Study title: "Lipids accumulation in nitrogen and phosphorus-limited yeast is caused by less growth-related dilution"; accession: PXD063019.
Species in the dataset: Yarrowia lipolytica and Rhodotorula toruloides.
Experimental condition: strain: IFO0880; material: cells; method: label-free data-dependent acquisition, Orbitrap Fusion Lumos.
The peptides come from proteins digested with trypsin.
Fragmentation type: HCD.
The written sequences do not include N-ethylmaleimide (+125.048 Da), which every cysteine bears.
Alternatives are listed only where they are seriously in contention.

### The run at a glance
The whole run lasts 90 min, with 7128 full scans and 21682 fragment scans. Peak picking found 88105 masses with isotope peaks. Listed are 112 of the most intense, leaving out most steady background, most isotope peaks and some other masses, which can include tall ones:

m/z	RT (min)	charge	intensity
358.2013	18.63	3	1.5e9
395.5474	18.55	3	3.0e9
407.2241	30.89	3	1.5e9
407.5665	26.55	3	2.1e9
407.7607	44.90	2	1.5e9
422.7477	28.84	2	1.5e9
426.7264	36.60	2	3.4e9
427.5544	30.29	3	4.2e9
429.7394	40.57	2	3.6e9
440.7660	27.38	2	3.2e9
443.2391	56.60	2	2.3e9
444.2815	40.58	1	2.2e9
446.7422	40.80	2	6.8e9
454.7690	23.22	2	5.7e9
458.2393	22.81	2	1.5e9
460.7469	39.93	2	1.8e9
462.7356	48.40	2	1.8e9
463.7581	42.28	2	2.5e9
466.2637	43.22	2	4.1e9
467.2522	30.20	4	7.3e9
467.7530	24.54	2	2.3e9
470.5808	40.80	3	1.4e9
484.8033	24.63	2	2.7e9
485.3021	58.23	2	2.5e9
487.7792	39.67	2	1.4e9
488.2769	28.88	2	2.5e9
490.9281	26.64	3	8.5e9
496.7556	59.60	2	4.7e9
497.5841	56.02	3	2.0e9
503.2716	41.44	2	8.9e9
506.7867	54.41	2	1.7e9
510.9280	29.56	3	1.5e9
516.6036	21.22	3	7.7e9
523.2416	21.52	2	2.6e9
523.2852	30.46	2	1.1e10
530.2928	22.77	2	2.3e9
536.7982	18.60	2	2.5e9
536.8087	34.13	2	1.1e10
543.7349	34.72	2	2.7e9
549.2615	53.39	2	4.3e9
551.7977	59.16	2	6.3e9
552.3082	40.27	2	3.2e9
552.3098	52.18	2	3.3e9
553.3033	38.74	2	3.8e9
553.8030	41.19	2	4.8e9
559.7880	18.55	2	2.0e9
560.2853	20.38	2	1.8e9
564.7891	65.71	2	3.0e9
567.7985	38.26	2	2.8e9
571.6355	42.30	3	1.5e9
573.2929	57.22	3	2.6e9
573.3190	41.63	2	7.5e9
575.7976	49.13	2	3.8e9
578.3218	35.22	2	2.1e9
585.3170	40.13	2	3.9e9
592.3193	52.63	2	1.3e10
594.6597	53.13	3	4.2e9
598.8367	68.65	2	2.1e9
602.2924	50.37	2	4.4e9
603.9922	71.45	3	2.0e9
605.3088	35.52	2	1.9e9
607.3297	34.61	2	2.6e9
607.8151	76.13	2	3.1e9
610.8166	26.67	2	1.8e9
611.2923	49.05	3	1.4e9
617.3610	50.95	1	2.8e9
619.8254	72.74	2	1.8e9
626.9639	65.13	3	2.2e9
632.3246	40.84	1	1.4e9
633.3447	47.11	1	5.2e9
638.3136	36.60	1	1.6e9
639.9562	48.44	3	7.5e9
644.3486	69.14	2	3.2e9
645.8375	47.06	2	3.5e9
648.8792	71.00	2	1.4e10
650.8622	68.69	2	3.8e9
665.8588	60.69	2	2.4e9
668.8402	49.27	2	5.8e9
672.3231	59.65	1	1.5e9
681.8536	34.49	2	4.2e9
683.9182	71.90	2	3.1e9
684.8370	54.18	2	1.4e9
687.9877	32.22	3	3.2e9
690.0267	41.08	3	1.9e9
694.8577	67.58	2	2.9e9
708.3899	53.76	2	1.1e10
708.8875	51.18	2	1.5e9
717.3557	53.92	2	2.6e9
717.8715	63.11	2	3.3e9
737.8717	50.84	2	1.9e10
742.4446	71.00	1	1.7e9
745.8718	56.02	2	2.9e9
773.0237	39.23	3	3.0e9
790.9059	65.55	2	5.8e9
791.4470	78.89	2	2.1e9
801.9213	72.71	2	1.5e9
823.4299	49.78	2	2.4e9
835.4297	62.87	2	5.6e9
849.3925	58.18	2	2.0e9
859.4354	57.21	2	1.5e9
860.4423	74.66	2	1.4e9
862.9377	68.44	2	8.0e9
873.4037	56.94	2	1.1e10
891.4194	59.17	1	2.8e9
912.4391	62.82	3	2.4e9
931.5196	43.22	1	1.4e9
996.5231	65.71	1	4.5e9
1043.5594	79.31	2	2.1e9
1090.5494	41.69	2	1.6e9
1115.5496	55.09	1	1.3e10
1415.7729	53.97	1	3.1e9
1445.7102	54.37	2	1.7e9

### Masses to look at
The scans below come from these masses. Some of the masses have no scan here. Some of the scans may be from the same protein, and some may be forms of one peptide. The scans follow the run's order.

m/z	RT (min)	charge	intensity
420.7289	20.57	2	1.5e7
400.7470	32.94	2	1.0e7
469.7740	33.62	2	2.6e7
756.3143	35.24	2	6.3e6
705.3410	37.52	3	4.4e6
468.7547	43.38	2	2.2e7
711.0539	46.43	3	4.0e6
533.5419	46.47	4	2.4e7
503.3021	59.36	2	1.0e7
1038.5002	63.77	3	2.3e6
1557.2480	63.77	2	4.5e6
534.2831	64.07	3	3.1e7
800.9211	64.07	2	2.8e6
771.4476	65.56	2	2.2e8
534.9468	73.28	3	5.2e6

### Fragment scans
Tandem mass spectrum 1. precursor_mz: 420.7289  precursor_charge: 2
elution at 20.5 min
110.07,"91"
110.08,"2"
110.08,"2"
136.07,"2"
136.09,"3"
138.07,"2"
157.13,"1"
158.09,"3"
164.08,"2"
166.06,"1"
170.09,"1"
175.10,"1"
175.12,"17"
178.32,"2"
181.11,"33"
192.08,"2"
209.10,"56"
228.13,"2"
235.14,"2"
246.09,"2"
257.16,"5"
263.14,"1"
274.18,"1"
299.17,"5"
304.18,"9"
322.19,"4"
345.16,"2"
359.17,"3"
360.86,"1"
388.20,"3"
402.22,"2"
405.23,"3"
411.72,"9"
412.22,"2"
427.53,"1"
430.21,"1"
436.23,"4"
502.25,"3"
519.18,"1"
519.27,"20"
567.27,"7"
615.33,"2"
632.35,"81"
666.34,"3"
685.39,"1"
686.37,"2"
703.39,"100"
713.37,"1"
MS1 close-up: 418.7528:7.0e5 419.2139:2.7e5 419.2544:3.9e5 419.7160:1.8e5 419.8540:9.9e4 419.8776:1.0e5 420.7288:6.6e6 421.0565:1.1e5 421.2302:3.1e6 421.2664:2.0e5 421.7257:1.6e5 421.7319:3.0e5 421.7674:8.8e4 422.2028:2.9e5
Possible peptides:
#1 HAINMVR, 99%
From: BY PROTMAP: gi|342319611|gb|EGU11558.1| Bromodomain-containing protein [Rhodotorula glutinis ATCC 204091] (FGENESH: predicted gene_6.93, A0A0K3CFN3)
Fragment matches: 175.12 y1, 274.18 y2, 405.23 y3, 519.27 y4, 632.35 y5, 703.39 y6, 209.10 b2, 322.19 b3, 436.23 b4, 567.27 b5, 666.34 b6, 158.09 y1-NH3, 257.16 y2-NH3, 388.20 y3-NH3, 502.25 y4-NH3, 615.33 y5-NH3, 686.37 y6-NH3, 304.18 b3-H2O, 181.11 a2, 411.72 parent-H2O++, 412.22 parent-NH3++, 228.13 internal IN, 246.09 internal NM, 299.17 internal AIN, 345.16 internal NMV, 359.17 internal INM, 110.07 imm H

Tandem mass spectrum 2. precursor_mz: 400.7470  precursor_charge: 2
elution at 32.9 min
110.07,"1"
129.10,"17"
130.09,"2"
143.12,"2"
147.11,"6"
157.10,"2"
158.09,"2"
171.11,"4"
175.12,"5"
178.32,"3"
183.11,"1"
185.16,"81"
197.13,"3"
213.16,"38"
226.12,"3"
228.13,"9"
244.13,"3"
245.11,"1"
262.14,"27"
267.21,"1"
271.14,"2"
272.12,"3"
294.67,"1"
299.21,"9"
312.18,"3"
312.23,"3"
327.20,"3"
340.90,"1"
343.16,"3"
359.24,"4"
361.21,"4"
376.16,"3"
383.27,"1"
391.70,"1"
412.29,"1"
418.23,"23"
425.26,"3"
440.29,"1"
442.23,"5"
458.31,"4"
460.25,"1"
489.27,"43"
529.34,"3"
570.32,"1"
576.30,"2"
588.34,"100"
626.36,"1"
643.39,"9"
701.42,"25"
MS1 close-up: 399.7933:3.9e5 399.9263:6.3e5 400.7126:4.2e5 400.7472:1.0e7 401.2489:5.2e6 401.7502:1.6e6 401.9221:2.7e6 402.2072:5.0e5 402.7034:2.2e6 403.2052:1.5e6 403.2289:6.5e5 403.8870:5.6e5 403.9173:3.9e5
Possible peptides:
#1 VLVAGVDK, 99%
From: Proteasome subunit beta (FGENESH: predicted gene_2.331, A0A0K3CDR9)
Fragment matches: 147.11 y1, 262.14 y2, 361.21 y3, 418.23 y4, 489.27 y5, 588.34 y6, 294.67 y6++, 701.42 y7, 213.16 b2, 312.23 b3, 440.29 b5, 129.10 y1-H2O, 130.09 y1-NH3, 244.13 y2-H2O, 245.11 y2-NH3, 185.16 a2, 412.29 a5, 143.12 internal VA-CO, 157.10 internal GV, 171.11 internal VA, 228.13 internal VAG, 272.12 internal GVD, 327.20 internal VAGV, 343.16 internal AGVD

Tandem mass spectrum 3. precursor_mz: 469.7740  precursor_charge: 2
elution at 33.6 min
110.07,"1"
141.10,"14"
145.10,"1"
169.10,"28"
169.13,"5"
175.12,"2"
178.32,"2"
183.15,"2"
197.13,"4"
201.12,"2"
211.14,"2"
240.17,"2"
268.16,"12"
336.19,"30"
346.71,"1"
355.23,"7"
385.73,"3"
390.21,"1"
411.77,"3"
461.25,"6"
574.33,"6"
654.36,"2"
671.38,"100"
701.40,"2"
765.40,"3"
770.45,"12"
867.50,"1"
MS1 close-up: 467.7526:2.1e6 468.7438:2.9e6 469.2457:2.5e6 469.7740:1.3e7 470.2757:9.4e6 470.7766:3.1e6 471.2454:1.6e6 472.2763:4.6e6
Possible peptides:
#1 APVPLANTR, 99%
From: Transcription factor IIIC 90kDa subunit N-terminal domain-containing protein (AAT19DRAFT_8812, A0A2T0AIC3)
Fragment matches: 175.12 y1, 390.21 y3, 461.25 y4, 574.33 y5, 671.38 y6, 336.19 y6++, 770.45 y7, 385.73 y7++, 867.50 y8, 169.10 b2, 268.16 b3, 654.36 y6-NH3, 141.10 a2, 240.17 a3, 169.13 internal PV-CO, 183.15 internal PL-CO, 197.13 internal PV, 211.14 internal PL

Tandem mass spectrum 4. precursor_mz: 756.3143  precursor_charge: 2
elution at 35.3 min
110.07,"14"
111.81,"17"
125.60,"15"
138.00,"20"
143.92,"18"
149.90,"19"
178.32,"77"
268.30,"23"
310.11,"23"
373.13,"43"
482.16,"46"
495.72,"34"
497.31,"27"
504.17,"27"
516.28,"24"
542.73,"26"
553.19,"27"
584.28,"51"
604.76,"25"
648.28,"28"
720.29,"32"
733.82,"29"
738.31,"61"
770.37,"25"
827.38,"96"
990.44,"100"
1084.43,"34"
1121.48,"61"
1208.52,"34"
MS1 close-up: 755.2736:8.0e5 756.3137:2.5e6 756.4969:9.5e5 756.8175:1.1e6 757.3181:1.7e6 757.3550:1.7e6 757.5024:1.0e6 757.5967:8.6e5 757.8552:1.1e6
Possible peptides:
#1 DTSSMYGWGHNEK, 99%
From: RHTO0S08e07030g1_1 (RHTO0S_08e07030g, A0A061BAB2)
Fragment matches: 584.28 y5, 770.37 y6, 827.38 y7, 990.44 y8, 495.72 y8++, 1121.48 y9, 1208.52 y10, 604.76 y10++, 648.28 y11++, 373.13 b4-H2O, 504.17 b5-H2O, 110.07 imm H

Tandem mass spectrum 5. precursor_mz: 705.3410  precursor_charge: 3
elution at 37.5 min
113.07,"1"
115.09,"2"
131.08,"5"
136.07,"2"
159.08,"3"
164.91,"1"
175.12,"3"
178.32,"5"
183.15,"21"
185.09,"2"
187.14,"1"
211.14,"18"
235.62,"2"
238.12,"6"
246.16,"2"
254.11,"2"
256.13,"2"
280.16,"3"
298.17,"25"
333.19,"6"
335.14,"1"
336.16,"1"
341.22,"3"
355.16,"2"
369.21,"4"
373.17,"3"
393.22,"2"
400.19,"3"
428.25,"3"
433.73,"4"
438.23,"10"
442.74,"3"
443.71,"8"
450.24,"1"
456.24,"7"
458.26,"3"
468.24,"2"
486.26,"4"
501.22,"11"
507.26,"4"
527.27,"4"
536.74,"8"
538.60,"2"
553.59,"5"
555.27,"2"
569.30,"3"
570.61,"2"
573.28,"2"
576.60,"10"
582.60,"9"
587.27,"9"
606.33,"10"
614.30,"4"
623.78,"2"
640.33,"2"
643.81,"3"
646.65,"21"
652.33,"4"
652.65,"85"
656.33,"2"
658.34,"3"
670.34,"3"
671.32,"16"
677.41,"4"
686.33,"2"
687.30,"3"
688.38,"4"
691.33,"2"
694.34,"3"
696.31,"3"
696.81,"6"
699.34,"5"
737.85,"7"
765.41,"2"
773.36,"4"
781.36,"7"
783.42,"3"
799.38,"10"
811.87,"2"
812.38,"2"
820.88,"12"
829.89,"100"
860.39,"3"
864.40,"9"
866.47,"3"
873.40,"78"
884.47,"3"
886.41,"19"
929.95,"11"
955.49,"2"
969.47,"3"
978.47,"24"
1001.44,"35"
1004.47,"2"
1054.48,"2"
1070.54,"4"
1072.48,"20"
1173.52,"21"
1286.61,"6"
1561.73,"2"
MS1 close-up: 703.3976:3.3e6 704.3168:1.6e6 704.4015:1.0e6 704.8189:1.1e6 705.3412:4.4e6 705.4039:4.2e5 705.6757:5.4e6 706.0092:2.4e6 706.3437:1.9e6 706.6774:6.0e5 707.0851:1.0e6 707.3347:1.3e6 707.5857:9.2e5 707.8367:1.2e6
Possible peptides:
#1 GTPLSPSSTLTAN(deam)SQGSGHSAR, 99%
From: BY PROTMAP: gi|342321166|gb|EGU13101.1| Amidohydrolase family protein [Rhodotorula glutinis ATCC 204091] (FGENESH: predicted gene_12.210, A0A0K3CKJ7)
Fragment matches: 175.12 y1, 246.16 y2, 333.19 y3, 235.62 y4++, 527.27 y5, 614.30 y6, 671.32 y7, 336.16 y7++, 799.38 y8, 400.19 y8++, 886.41 y9, 443.71 y9++, 1001.44 y10, 501.22 y10++, 1072.48 y11, 536.74 y11++, 1173.52 y12, 587.27 y12++, 1286.61 y13, 643.81 y13++, 737.85 y15++, 781.36 y16++, 829.89 y17++, 873.40 y18++, 929.95 y19++, 978.47 y20++, 652.65 y20+++, 686.33 y21+++, 159.08 b2, 256.13 b3, 369.21 b4, 456.24 b5, 640.33 b7, 1054.48 y11-H2O, 820.88 y17-H2O++, 864.40 y18-H2O++, 969.47 y20-H2O++, 238.12 b3-H2O, 438.23 b5-H2O, 131.08 a2, 341.22 a4, 428.25 a5, 699.34 parent-H2O+++, 183.15 internal PL-CO, 185.09 internal SP, 211.14 internal PL, 280.16 internal PLS-H2O, 298.17 internal PLS, 373.17 internal PSST, 486.26 internal PSSTL, 569.30 internal PLSPSS

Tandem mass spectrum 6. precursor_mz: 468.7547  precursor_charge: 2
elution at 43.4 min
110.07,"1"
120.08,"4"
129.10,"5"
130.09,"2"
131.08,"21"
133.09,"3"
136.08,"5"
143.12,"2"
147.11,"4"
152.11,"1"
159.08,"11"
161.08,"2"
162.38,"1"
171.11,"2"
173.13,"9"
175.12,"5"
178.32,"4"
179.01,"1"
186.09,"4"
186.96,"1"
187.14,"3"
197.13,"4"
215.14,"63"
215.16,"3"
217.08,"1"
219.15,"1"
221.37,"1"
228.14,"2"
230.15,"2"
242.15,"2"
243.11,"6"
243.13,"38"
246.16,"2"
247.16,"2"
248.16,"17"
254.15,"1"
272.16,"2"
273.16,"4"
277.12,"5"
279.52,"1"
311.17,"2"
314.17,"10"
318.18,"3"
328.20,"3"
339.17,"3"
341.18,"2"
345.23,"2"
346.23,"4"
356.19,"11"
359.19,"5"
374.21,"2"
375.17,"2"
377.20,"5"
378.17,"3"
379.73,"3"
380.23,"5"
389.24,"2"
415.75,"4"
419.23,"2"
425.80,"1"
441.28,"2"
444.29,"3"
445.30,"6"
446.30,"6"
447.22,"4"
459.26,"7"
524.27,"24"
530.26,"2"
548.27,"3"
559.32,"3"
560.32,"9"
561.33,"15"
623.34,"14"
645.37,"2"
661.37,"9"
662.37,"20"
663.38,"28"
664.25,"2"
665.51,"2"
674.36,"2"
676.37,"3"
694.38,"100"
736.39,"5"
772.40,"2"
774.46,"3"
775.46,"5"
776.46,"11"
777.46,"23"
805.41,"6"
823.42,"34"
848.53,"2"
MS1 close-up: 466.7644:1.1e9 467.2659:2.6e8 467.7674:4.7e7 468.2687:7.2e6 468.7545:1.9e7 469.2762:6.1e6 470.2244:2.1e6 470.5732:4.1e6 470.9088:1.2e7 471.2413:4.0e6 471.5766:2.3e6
Possible peptides:
#1 LEAVFETK, 99%
From: BY PROTMAP: gi|342319611|gb|EGU11558.1| Bromodomain-containing protein [Rhodotorula glutinis ATCC 204091] (FGENESH: predicted gene_6.93, A0A0K3CFN3)
Fragment matches: 147.11 y1, 248.16 y2, 377.20 y3, 524.27 y4, 623.34 y5, 694.38 y6, 823.42 y7, 243.13 b2, 314.17 b3, 129.10 y1-H2O, 130.09 y1-NH3, 230.15 y2-H2O, 359.19 y3-H2O, 676.37 y6-H2O, 805.41 y7-H2O, 215.14 a2, 143.12 internal AV-CO, 171.11 internal AV, 277.12 internal FE, 318.18 internal AVF, 378.17 internal FET, 447.22 internal EAVF, 120.08 imm F

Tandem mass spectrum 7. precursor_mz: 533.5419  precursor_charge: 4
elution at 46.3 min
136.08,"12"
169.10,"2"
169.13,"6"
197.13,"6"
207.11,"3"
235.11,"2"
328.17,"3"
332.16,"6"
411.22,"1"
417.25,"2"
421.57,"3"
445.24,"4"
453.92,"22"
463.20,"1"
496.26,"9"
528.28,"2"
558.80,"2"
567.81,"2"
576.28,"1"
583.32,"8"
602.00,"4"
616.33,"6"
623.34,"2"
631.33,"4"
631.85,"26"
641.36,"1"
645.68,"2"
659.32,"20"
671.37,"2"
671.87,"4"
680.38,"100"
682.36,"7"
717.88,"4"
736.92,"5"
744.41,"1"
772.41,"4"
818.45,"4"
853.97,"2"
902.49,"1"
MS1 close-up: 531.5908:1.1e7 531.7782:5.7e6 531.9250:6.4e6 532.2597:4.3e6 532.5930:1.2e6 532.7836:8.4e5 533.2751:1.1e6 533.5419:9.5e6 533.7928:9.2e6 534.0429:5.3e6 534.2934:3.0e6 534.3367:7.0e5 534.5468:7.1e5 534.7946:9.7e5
Possible peptides:
#1 PVMPAYLPPPRPAENTRPK, 99%
From: BY PROTMAP: gi|342319611|gb|EGU11558.1| Bromodomain-containing protein [Rhodotorula glutinis ATCC 204091] (FGENESH: predicted gene_6.93, A0A0K3CFN3)
Fragment matches: 744.41 y6, 583.32 y10++, 631.85 y11++, 421.57 y11+++, 680.38 y12++, 453.92 y12+++, 736.92 y13++, 818.45 y14++, 853.97 y15++, 902.49 y16++, 602.00 y16+++, 645.68 y17+++, 197.13 b2, 328.17 b3, 496.26 b5, 659.32 b6, 772.41 b7, 623.34 y11-NH3++, 671.37 y12-H2O++, 671.87 y12-NH3++, 169.13 a2, 631.33 a6, 169.10 internal PA, 207.11 internal AY-CO, 235.11 internal AY, 332.16 internal PAY, 445.24 internal PAYL, 463.20 internal MPAY, 136.08 imm Y

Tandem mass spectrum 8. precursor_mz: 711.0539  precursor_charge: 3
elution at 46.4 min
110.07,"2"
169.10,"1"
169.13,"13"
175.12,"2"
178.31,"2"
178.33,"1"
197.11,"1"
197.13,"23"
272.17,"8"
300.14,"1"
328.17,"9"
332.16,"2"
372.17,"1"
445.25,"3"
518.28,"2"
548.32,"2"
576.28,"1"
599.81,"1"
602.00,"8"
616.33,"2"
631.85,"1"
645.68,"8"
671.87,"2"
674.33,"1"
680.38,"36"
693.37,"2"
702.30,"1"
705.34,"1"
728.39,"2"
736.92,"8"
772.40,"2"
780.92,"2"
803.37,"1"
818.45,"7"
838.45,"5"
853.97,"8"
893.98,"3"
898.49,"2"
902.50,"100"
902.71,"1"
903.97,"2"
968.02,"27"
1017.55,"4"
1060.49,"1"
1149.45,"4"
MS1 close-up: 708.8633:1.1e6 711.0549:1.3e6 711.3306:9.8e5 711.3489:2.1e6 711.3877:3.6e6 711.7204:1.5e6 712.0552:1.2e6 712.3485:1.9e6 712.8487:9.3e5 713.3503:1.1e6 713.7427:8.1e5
Same neutral mass as scan 7, at another charge and at about the same time. The peaks in common include that scan's y11++, y12++, y13++, y14++, y15++, y16++, y16+++ and y17+++.
Possible peptides:
#1 PVMPAYLPPPRPAENTRPK, 90%
From: BY PROTMAP: gi|342319611|gb|EGU11558.1| Bromodomain-containing protein [Rhodotorula glutinis ATCC 204091] (FGENESH: predicted gene_6.93, A0A0K3CFN3)
Fragment matches: 631.85 y11++, 680.38 y12++, 736.92 y13++, 818.45 y14++, 853.97 y15++, 902.50 y16++, 602.00 y16+++, 968.02 y17++, 645.68 y17+++, 1017.55 y18++, 197.13 b2, 328.17 b3, 772.40 b7, 671.87 y12-NH3++, 893.98 y16-NH3++, 169.13 a2, 169.10 internal PA, 300.14 internal MPA, 332.16 internal PAY, 445.25 internal PAYL

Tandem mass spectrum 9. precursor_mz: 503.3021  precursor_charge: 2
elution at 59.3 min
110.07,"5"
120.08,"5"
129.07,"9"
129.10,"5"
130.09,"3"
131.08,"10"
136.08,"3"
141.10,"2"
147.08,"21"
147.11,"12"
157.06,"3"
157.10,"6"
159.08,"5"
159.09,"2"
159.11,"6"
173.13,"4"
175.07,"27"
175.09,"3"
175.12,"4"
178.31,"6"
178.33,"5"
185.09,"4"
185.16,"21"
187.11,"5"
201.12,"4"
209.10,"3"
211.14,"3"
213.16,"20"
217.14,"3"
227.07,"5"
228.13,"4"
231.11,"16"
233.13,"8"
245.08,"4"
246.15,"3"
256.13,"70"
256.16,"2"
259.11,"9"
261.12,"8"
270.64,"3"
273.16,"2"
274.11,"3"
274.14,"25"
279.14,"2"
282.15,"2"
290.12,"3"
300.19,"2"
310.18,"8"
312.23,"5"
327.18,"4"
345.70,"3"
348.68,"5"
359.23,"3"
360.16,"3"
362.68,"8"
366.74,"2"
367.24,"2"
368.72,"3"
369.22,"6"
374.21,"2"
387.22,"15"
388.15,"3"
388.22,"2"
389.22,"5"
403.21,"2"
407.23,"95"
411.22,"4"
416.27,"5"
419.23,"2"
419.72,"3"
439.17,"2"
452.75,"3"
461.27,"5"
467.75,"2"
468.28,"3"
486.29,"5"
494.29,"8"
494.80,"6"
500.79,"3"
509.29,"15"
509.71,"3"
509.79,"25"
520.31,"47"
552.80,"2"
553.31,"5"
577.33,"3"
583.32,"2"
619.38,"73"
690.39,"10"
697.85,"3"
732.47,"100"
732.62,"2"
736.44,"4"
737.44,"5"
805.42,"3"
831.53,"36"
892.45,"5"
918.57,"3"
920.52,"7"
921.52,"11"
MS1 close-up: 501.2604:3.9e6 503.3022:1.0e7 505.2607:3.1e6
Possible peptides:
#1 SSVLVLPYK, 99%
From: TEA domain-containing protein (AAT19DRAFT_15639, A0A2T0A7R6)
Fragment matches: 147.11 y1, 310.18 y2, 407.23 y3, 520.31 y4, 619.38 y5, 732.47 y6, 366.74 y6++, 831.53 y7, 416.27 y7++, 918.57 y8, 175.07 b2, 274.14 b3, 387.22 b4, 486.29 b5, 129.10 y1-H2O, 130.09 y1-NH3, 389.22 y3-H2O, 157.06 b2-H2O, 256.13 b3-H2O, 468.28 b5-H2O, 147.08 a2, 246.15 a3, 359.23 a4, 494.29 parent-H2O++, 159.11 internal SV-CO, 185.16 internal VL-CO, 187.11 internal SV, 211.14 internal LP, 213.16 internal VL, 233.13 internal PY-CO, 261.12 internal PY, 300.19 internal SVL, 312.23 internal VLV, 374.21 internal LPY, 136.08 imm Y

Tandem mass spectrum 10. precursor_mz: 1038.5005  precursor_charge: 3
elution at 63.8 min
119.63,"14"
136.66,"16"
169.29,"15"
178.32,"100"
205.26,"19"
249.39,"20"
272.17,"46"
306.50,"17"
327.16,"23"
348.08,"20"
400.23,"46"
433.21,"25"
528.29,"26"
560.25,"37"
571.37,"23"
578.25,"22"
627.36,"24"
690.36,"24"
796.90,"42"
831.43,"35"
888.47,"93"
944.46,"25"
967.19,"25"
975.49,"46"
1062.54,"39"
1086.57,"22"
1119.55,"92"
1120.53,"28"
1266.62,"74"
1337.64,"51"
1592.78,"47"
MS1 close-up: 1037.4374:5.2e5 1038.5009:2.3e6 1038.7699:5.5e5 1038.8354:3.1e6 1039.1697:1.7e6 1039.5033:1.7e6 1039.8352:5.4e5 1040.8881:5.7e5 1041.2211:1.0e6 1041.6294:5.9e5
Possible peptides:
#1 YAGQGTPTTSQQTLSPSAAFGSSGGFVQQPR, 90%
From: SNF2 family DNA-dependent ATPase (AAT19DRAFT_14315, A0A2T0ABB4)
Fragment matches: 272.17 y2, 400.23 y3, 528.29 y4, 627.36 y5, 831.43 y7, 888.47 y8, 975.49 y9, 1062.54 y10, 1119.55 y11, 1266.62 y12, 1337.64 y13, 1592.78 y16, 796.90 y16++, 578.25 b6, 560.25 b6-H2O

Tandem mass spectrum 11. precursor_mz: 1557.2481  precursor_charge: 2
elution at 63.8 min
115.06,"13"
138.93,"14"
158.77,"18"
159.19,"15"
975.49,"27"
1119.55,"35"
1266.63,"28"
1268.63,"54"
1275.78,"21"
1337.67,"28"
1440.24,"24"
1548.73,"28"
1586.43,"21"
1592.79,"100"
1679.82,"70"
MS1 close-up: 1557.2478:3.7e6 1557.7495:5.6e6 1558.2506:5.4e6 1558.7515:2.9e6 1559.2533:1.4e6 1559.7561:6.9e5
Same neutral mass as scan 10, at another charge and at about the same time. Shared peaks include that scan's y9, y11, y12 and y16.
Possible peptides:
#1 YAGQGTPTTSQQTLSPSAAFGSSGGFVQQPR, 60%
From: SNF2 family DNA-dependent ATPase (AAT19DRAFT_14315, A0A2T0ABB4), if the peptide is right
Fragment matches: 975.49 y9, 1119.55 y11, 1266.63 y12, 1337.67 y13, 1592.79 y16, 1679.82 y17, 1268.63 y25++, 1548.73 parent-NH3++

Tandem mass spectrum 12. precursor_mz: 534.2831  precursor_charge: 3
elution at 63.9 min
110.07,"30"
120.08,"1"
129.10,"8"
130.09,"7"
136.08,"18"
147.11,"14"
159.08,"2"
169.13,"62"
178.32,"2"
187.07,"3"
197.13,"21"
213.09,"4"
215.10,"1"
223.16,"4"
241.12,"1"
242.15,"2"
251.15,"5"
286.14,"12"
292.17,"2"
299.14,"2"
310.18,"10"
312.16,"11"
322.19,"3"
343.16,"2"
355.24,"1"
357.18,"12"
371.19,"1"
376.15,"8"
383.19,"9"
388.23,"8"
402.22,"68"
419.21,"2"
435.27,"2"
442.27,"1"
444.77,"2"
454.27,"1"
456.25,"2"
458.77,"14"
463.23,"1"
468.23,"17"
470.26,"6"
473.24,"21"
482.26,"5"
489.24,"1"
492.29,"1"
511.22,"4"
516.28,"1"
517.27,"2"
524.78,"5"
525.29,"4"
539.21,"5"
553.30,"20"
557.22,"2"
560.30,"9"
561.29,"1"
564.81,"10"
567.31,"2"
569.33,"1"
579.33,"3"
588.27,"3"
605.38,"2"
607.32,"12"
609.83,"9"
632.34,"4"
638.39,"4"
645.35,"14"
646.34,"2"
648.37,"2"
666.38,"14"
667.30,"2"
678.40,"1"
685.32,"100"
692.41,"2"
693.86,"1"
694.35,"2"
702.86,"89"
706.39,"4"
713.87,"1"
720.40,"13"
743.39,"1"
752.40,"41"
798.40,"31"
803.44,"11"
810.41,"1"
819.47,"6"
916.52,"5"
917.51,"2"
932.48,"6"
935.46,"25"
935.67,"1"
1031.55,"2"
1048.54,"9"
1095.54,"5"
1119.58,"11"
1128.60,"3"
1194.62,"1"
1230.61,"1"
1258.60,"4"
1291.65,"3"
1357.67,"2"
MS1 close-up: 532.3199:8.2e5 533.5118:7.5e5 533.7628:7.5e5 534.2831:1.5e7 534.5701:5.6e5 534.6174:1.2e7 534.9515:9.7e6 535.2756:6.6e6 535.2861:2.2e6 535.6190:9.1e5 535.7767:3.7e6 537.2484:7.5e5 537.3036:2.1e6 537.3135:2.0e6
Possible peptides:
#1 PVDAVALHIPDYYK, 99%
From: BY PROTMAP: gi|342319611|gb|EGU11558.1| Bromodomain-containing protein [Rhodotorula glutinis ATCC 204091] (FGENESH: predicted gene_6.93, A0A0K3CFN3)
Fragment matches: 147.11 y1, 310.18 y2, 473.24 y3, 588.27 y4, 685.32 y5, 343.16 y5++, 798.40 y6, 935.46 y7, 468.23 y7++, 1048.54 y8, 524.78 y8++, 1119.58 y9, 560.30 y9++, 609.83 y10++, 645.35 y11++, 702.86 y12++, 752.40 y13++, 197.13 b2, 312.16 b3, 383.19 b4, 482.26 b5, 553.30 b6, 666.38 b7, 803.44 b8, 402.22 b8++, 916.52 b9, 458.77 b9++, 1128.60 b11, 564.81 b11++, 646.34 b12++, 129.10 y1-H2O, 130.09 y1-NH3, 292.17 y2-H2O, 667.30 y5-H2O, 693.86 y12-H2O++, 694.35 y12-NH3++, 743.39 y13-H2O++, 648.37 b7-H2O, 169.13 a2, 638.39 a7, 159.08 internal DA-CO, 187.07 internal DA, 213.09 internal PD, 215.10 internal VD, 223.16 internal LH-CO, 242.15 internal AVA, 251.15 internal LH, 286.14 internal VDA, 322.19 internal ALH, 355.24 internal AVAL, 357.18 internal DAVA, 376.15 internal PDY, 435.27 internal ALHI, 463.23 internal HIPD, 489.24 internal IPDY, 539.21 internal PDYY, 110.07 imm H, 136.08 imm Y

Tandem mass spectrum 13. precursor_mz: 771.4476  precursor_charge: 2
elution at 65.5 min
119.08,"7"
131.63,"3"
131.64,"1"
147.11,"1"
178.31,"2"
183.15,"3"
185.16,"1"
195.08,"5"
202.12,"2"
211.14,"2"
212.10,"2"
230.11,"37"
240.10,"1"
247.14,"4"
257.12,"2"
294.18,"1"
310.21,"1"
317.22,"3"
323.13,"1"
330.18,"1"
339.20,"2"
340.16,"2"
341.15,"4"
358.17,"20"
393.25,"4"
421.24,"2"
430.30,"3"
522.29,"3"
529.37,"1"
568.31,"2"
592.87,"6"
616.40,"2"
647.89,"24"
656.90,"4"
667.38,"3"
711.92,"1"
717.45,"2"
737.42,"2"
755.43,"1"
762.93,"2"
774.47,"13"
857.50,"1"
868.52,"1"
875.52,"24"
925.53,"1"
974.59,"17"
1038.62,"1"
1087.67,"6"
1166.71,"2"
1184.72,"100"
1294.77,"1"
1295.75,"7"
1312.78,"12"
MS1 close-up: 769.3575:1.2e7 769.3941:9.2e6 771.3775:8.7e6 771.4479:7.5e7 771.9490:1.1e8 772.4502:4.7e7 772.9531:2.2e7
Possible peptides:
#1 TQQPIVTGTSVLGLK, 99%
From: Proteasome subunit beta (FGENESH: predicted gene_2.331, A0A0K3CDR9)
Fragment matches: 147.11 y1, 317.22 y3, 430.30 y4, 529.37 y5, 616.40 y6, 717.45 y7, 774.47 y8, 875.52 y9, 974.59 y10, 1087.67 y11, 1184.72 y12, 592.87 y12++, 1312.78 y13, 656.90 y13++, 230.11 b2, 358.17 b3, 568.31 b5, 667.38 b6, 857.50 y9-H2O, 1166.71 y12-H2O, 1294.77 y13-H2O, 1295.75 y13-NH3, 647.89 y13-H2O++, 711.92 y14-H2O++, 212.10 b2-H2O, 340.16 b3-H2O, 341.15 b3-NH3, 202.12 a2, 330.18 a3, 762.93 parent-NH3++, 183.15 internal PI-CO, 211.14 internal PI, 257.12 internal QQ, 310.21 internal PIV, 339.20 internal QPI

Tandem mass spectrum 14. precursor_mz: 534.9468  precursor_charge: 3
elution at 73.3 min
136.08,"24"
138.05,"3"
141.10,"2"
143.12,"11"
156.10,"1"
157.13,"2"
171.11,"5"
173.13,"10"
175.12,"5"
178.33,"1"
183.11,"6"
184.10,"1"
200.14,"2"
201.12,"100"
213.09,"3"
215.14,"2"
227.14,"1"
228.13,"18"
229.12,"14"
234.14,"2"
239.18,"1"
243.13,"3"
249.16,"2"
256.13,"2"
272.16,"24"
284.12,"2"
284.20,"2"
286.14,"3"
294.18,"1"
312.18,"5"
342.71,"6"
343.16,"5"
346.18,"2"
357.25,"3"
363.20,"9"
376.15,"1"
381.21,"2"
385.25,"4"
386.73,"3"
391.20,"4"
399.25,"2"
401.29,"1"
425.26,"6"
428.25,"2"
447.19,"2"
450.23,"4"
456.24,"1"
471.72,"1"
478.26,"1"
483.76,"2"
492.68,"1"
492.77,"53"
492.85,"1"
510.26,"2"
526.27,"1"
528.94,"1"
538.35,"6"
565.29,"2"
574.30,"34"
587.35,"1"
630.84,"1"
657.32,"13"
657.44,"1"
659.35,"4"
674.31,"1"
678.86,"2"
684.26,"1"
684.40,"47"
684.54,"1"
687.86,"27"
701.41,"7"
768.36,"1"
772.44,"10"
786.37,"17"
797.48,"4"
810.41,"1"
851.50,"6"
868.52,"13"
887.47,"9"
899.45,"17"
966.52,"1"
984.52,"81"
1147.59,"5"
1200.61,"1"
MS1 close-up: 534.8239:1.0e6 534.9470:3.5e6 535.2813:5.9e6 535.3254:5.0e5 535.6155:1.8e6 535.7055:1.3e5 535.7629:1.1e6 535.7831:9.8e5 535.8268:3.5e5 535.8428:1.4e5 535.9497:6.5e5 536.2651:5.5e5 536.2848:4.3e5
Possible peptides:
#1 DLGGLYPDAYLLHR, 99%
From: RHTO0S08e07030g1_1 (RHTO0S_08e07030g, A0A061BAB2)
Fragment matches: 175.12 y1, 312.18 y2, 425.26 y3, 538.35 y4, 701.41 y5, 772.44 y6, 386.73 y6++, 887.47 y7, 984.52 y8, 492.77 y8++, 1147.59 y9, 574.30 y9++, 630.84 y10++, 659.35 y11++, 687.86 y12++, 229.12 b2, 286.14 b3, 343.16 b4, 456.24 b5, 966.52 y8-H2O, 483.76 y8-H2O++, 565.29 y9-H2O++, 678.86 y12-H2O++, 201.12 a2, 428.25 a5, 528.94 parent-H2O+++, 213.09 internal PD, 228.13 internal LGG, 284.12 internal PDA, 376.15 internal YPD, 391.20 internal GGLY, 447.19 internal YPDA, 136.08 imm Y
Probable co-eluting peptide: GLLEFEFSK (2+, m/z 535.28): 171.11 b2, 234.14 y2, 284.20 b3, 381.21 y3, 510.26 y4, 657.32 y5, 786.37 y6, 899.45 y7

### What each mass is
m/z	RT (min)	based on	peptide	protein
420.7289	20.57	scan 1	HAINMVR	BY PROTMAP: gi|342319611|gb|EGU11558.1| Bromodomain-containing protein [Rhodotorula glutinis ATCC 204091] (A0A0K3CFN3)
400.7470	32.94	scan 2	VLVAGVDK	Proteasome subunit beta (A0A0K3CDR9)
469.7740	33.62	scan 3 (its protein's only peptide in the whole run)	APVPLANTR	Transcription factor IIIC 90kDa subunit N-terminal domain-containing protein (A0A2T0AIC3) (rests on one peptide)
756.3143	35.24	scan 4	DTSSMYGWGHNEK	RHTO0S08e07030g1_1 (A0A061BAB2)
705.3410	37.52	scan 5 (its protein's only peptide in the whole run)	GTPLSPSSTLTAN(deam)SQGSGHSAR	BY PROTMAP: gi|342321166|gb|EGU13101.1| Amidohydrolase family protein [Rhodotorula glutinis ATCC 204091] (A0A0K3CKJ7) (rests on one peptide)
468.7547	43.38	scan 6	LEAVFETK	BY PROTMAP: gi|342319611|gb|EGU11558.1| Bromodomain-containing protein [Rhodotorula glutinis ATCC 204091] (A0A0K3CFN3)
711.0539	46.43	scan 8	PVMPAYLPPPRPAENTRPK	BY PROTMAP: gi|342319611|gb|EGU11558.1| Bromodomain-containing protein [Rhodotorula glutinis ATCC 204091] (A0A0K3CFN3)
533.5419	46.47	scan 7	PVMPAYLPPPRPAENTRPK	BY PROTMAP: gi|342319611|gb|EGU11558.1| Bromodomain-containing protein [Rhodotorula glutinis ATCC 204091] (A0A0K3CFN3)
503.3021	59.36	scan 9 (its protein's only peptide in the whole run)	SSVLVLPYK	TEA domain-containing protein (A0A2T0A7R6) (rests on one peptide)
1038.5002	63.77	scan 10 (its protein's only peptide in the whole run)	YAGQGTPTTSQQTLSPSAAFGSSGGFVQQPR	SNF2 family DNA-dependent ATPase (A0A2T0ABB4) (rests on one peptide)
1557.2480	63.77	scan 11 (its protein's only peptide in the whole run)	YAGQGTPTTSQQTLSPSAAFGSSGGFVQQPR (uncertain)	SNF2 family DNA-dependent ATPase (A0A2T0ABB4), if the peptide is right (rests on one peptide)
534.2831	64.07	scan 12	PVDAVALHIPDYYK	BY PROTMAP: gi|342319611|gb|EGU11558.1| Bromodomain-containing protein [Rhodotorula glutinis ATCC 204091] (A0A0K3CFN3)
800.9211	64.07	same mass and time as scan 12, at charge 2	PVDAVALHIPDYYK	BY PROTMAP: gi|342319611|gb|EGU11558.1| Bromodomain-containing protein [Rhodotorula glutinis ATCC 204091] (A0A0K3CFN3)
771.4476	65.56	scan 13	TQQPIVTGTSVLGLK	Proteasome subunit beta (A0A0K3CDR9)
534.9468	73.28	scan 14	DLGGLYPDAYLLHR	RHTO0S08e07030g1_1 (A0A061BAB2)

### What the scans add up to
- Scans 1, 6, 7, 8 and 12: 4 peptides of BY PROTMAP: gi|342319611|gb|EGU11558.1| Bromodomain-containing protein [Rhodotorula glutinis ATCC 204091] (FGENESH: predicted gene_6.93, A0A0K3CFN3). These scans cover residues 431-437, 451-464, 587-605 and 749-756 of its 1090 residues.
- Scans 2 and 13: 2 peptides of Proteasome subunit beta (FGENESH: predicted gene_2.331, A0A0K3CDR9). These scans cover residues 46-60 and 155-162 of its 275 residues.
- Scans 4 and 14: 2 peptides of RHTO0S08e07030g1_1 (RHTO0S_08e07030g, A0A061BAB2). These scans cover residues 51-63 and 113-126 of its 332 residues.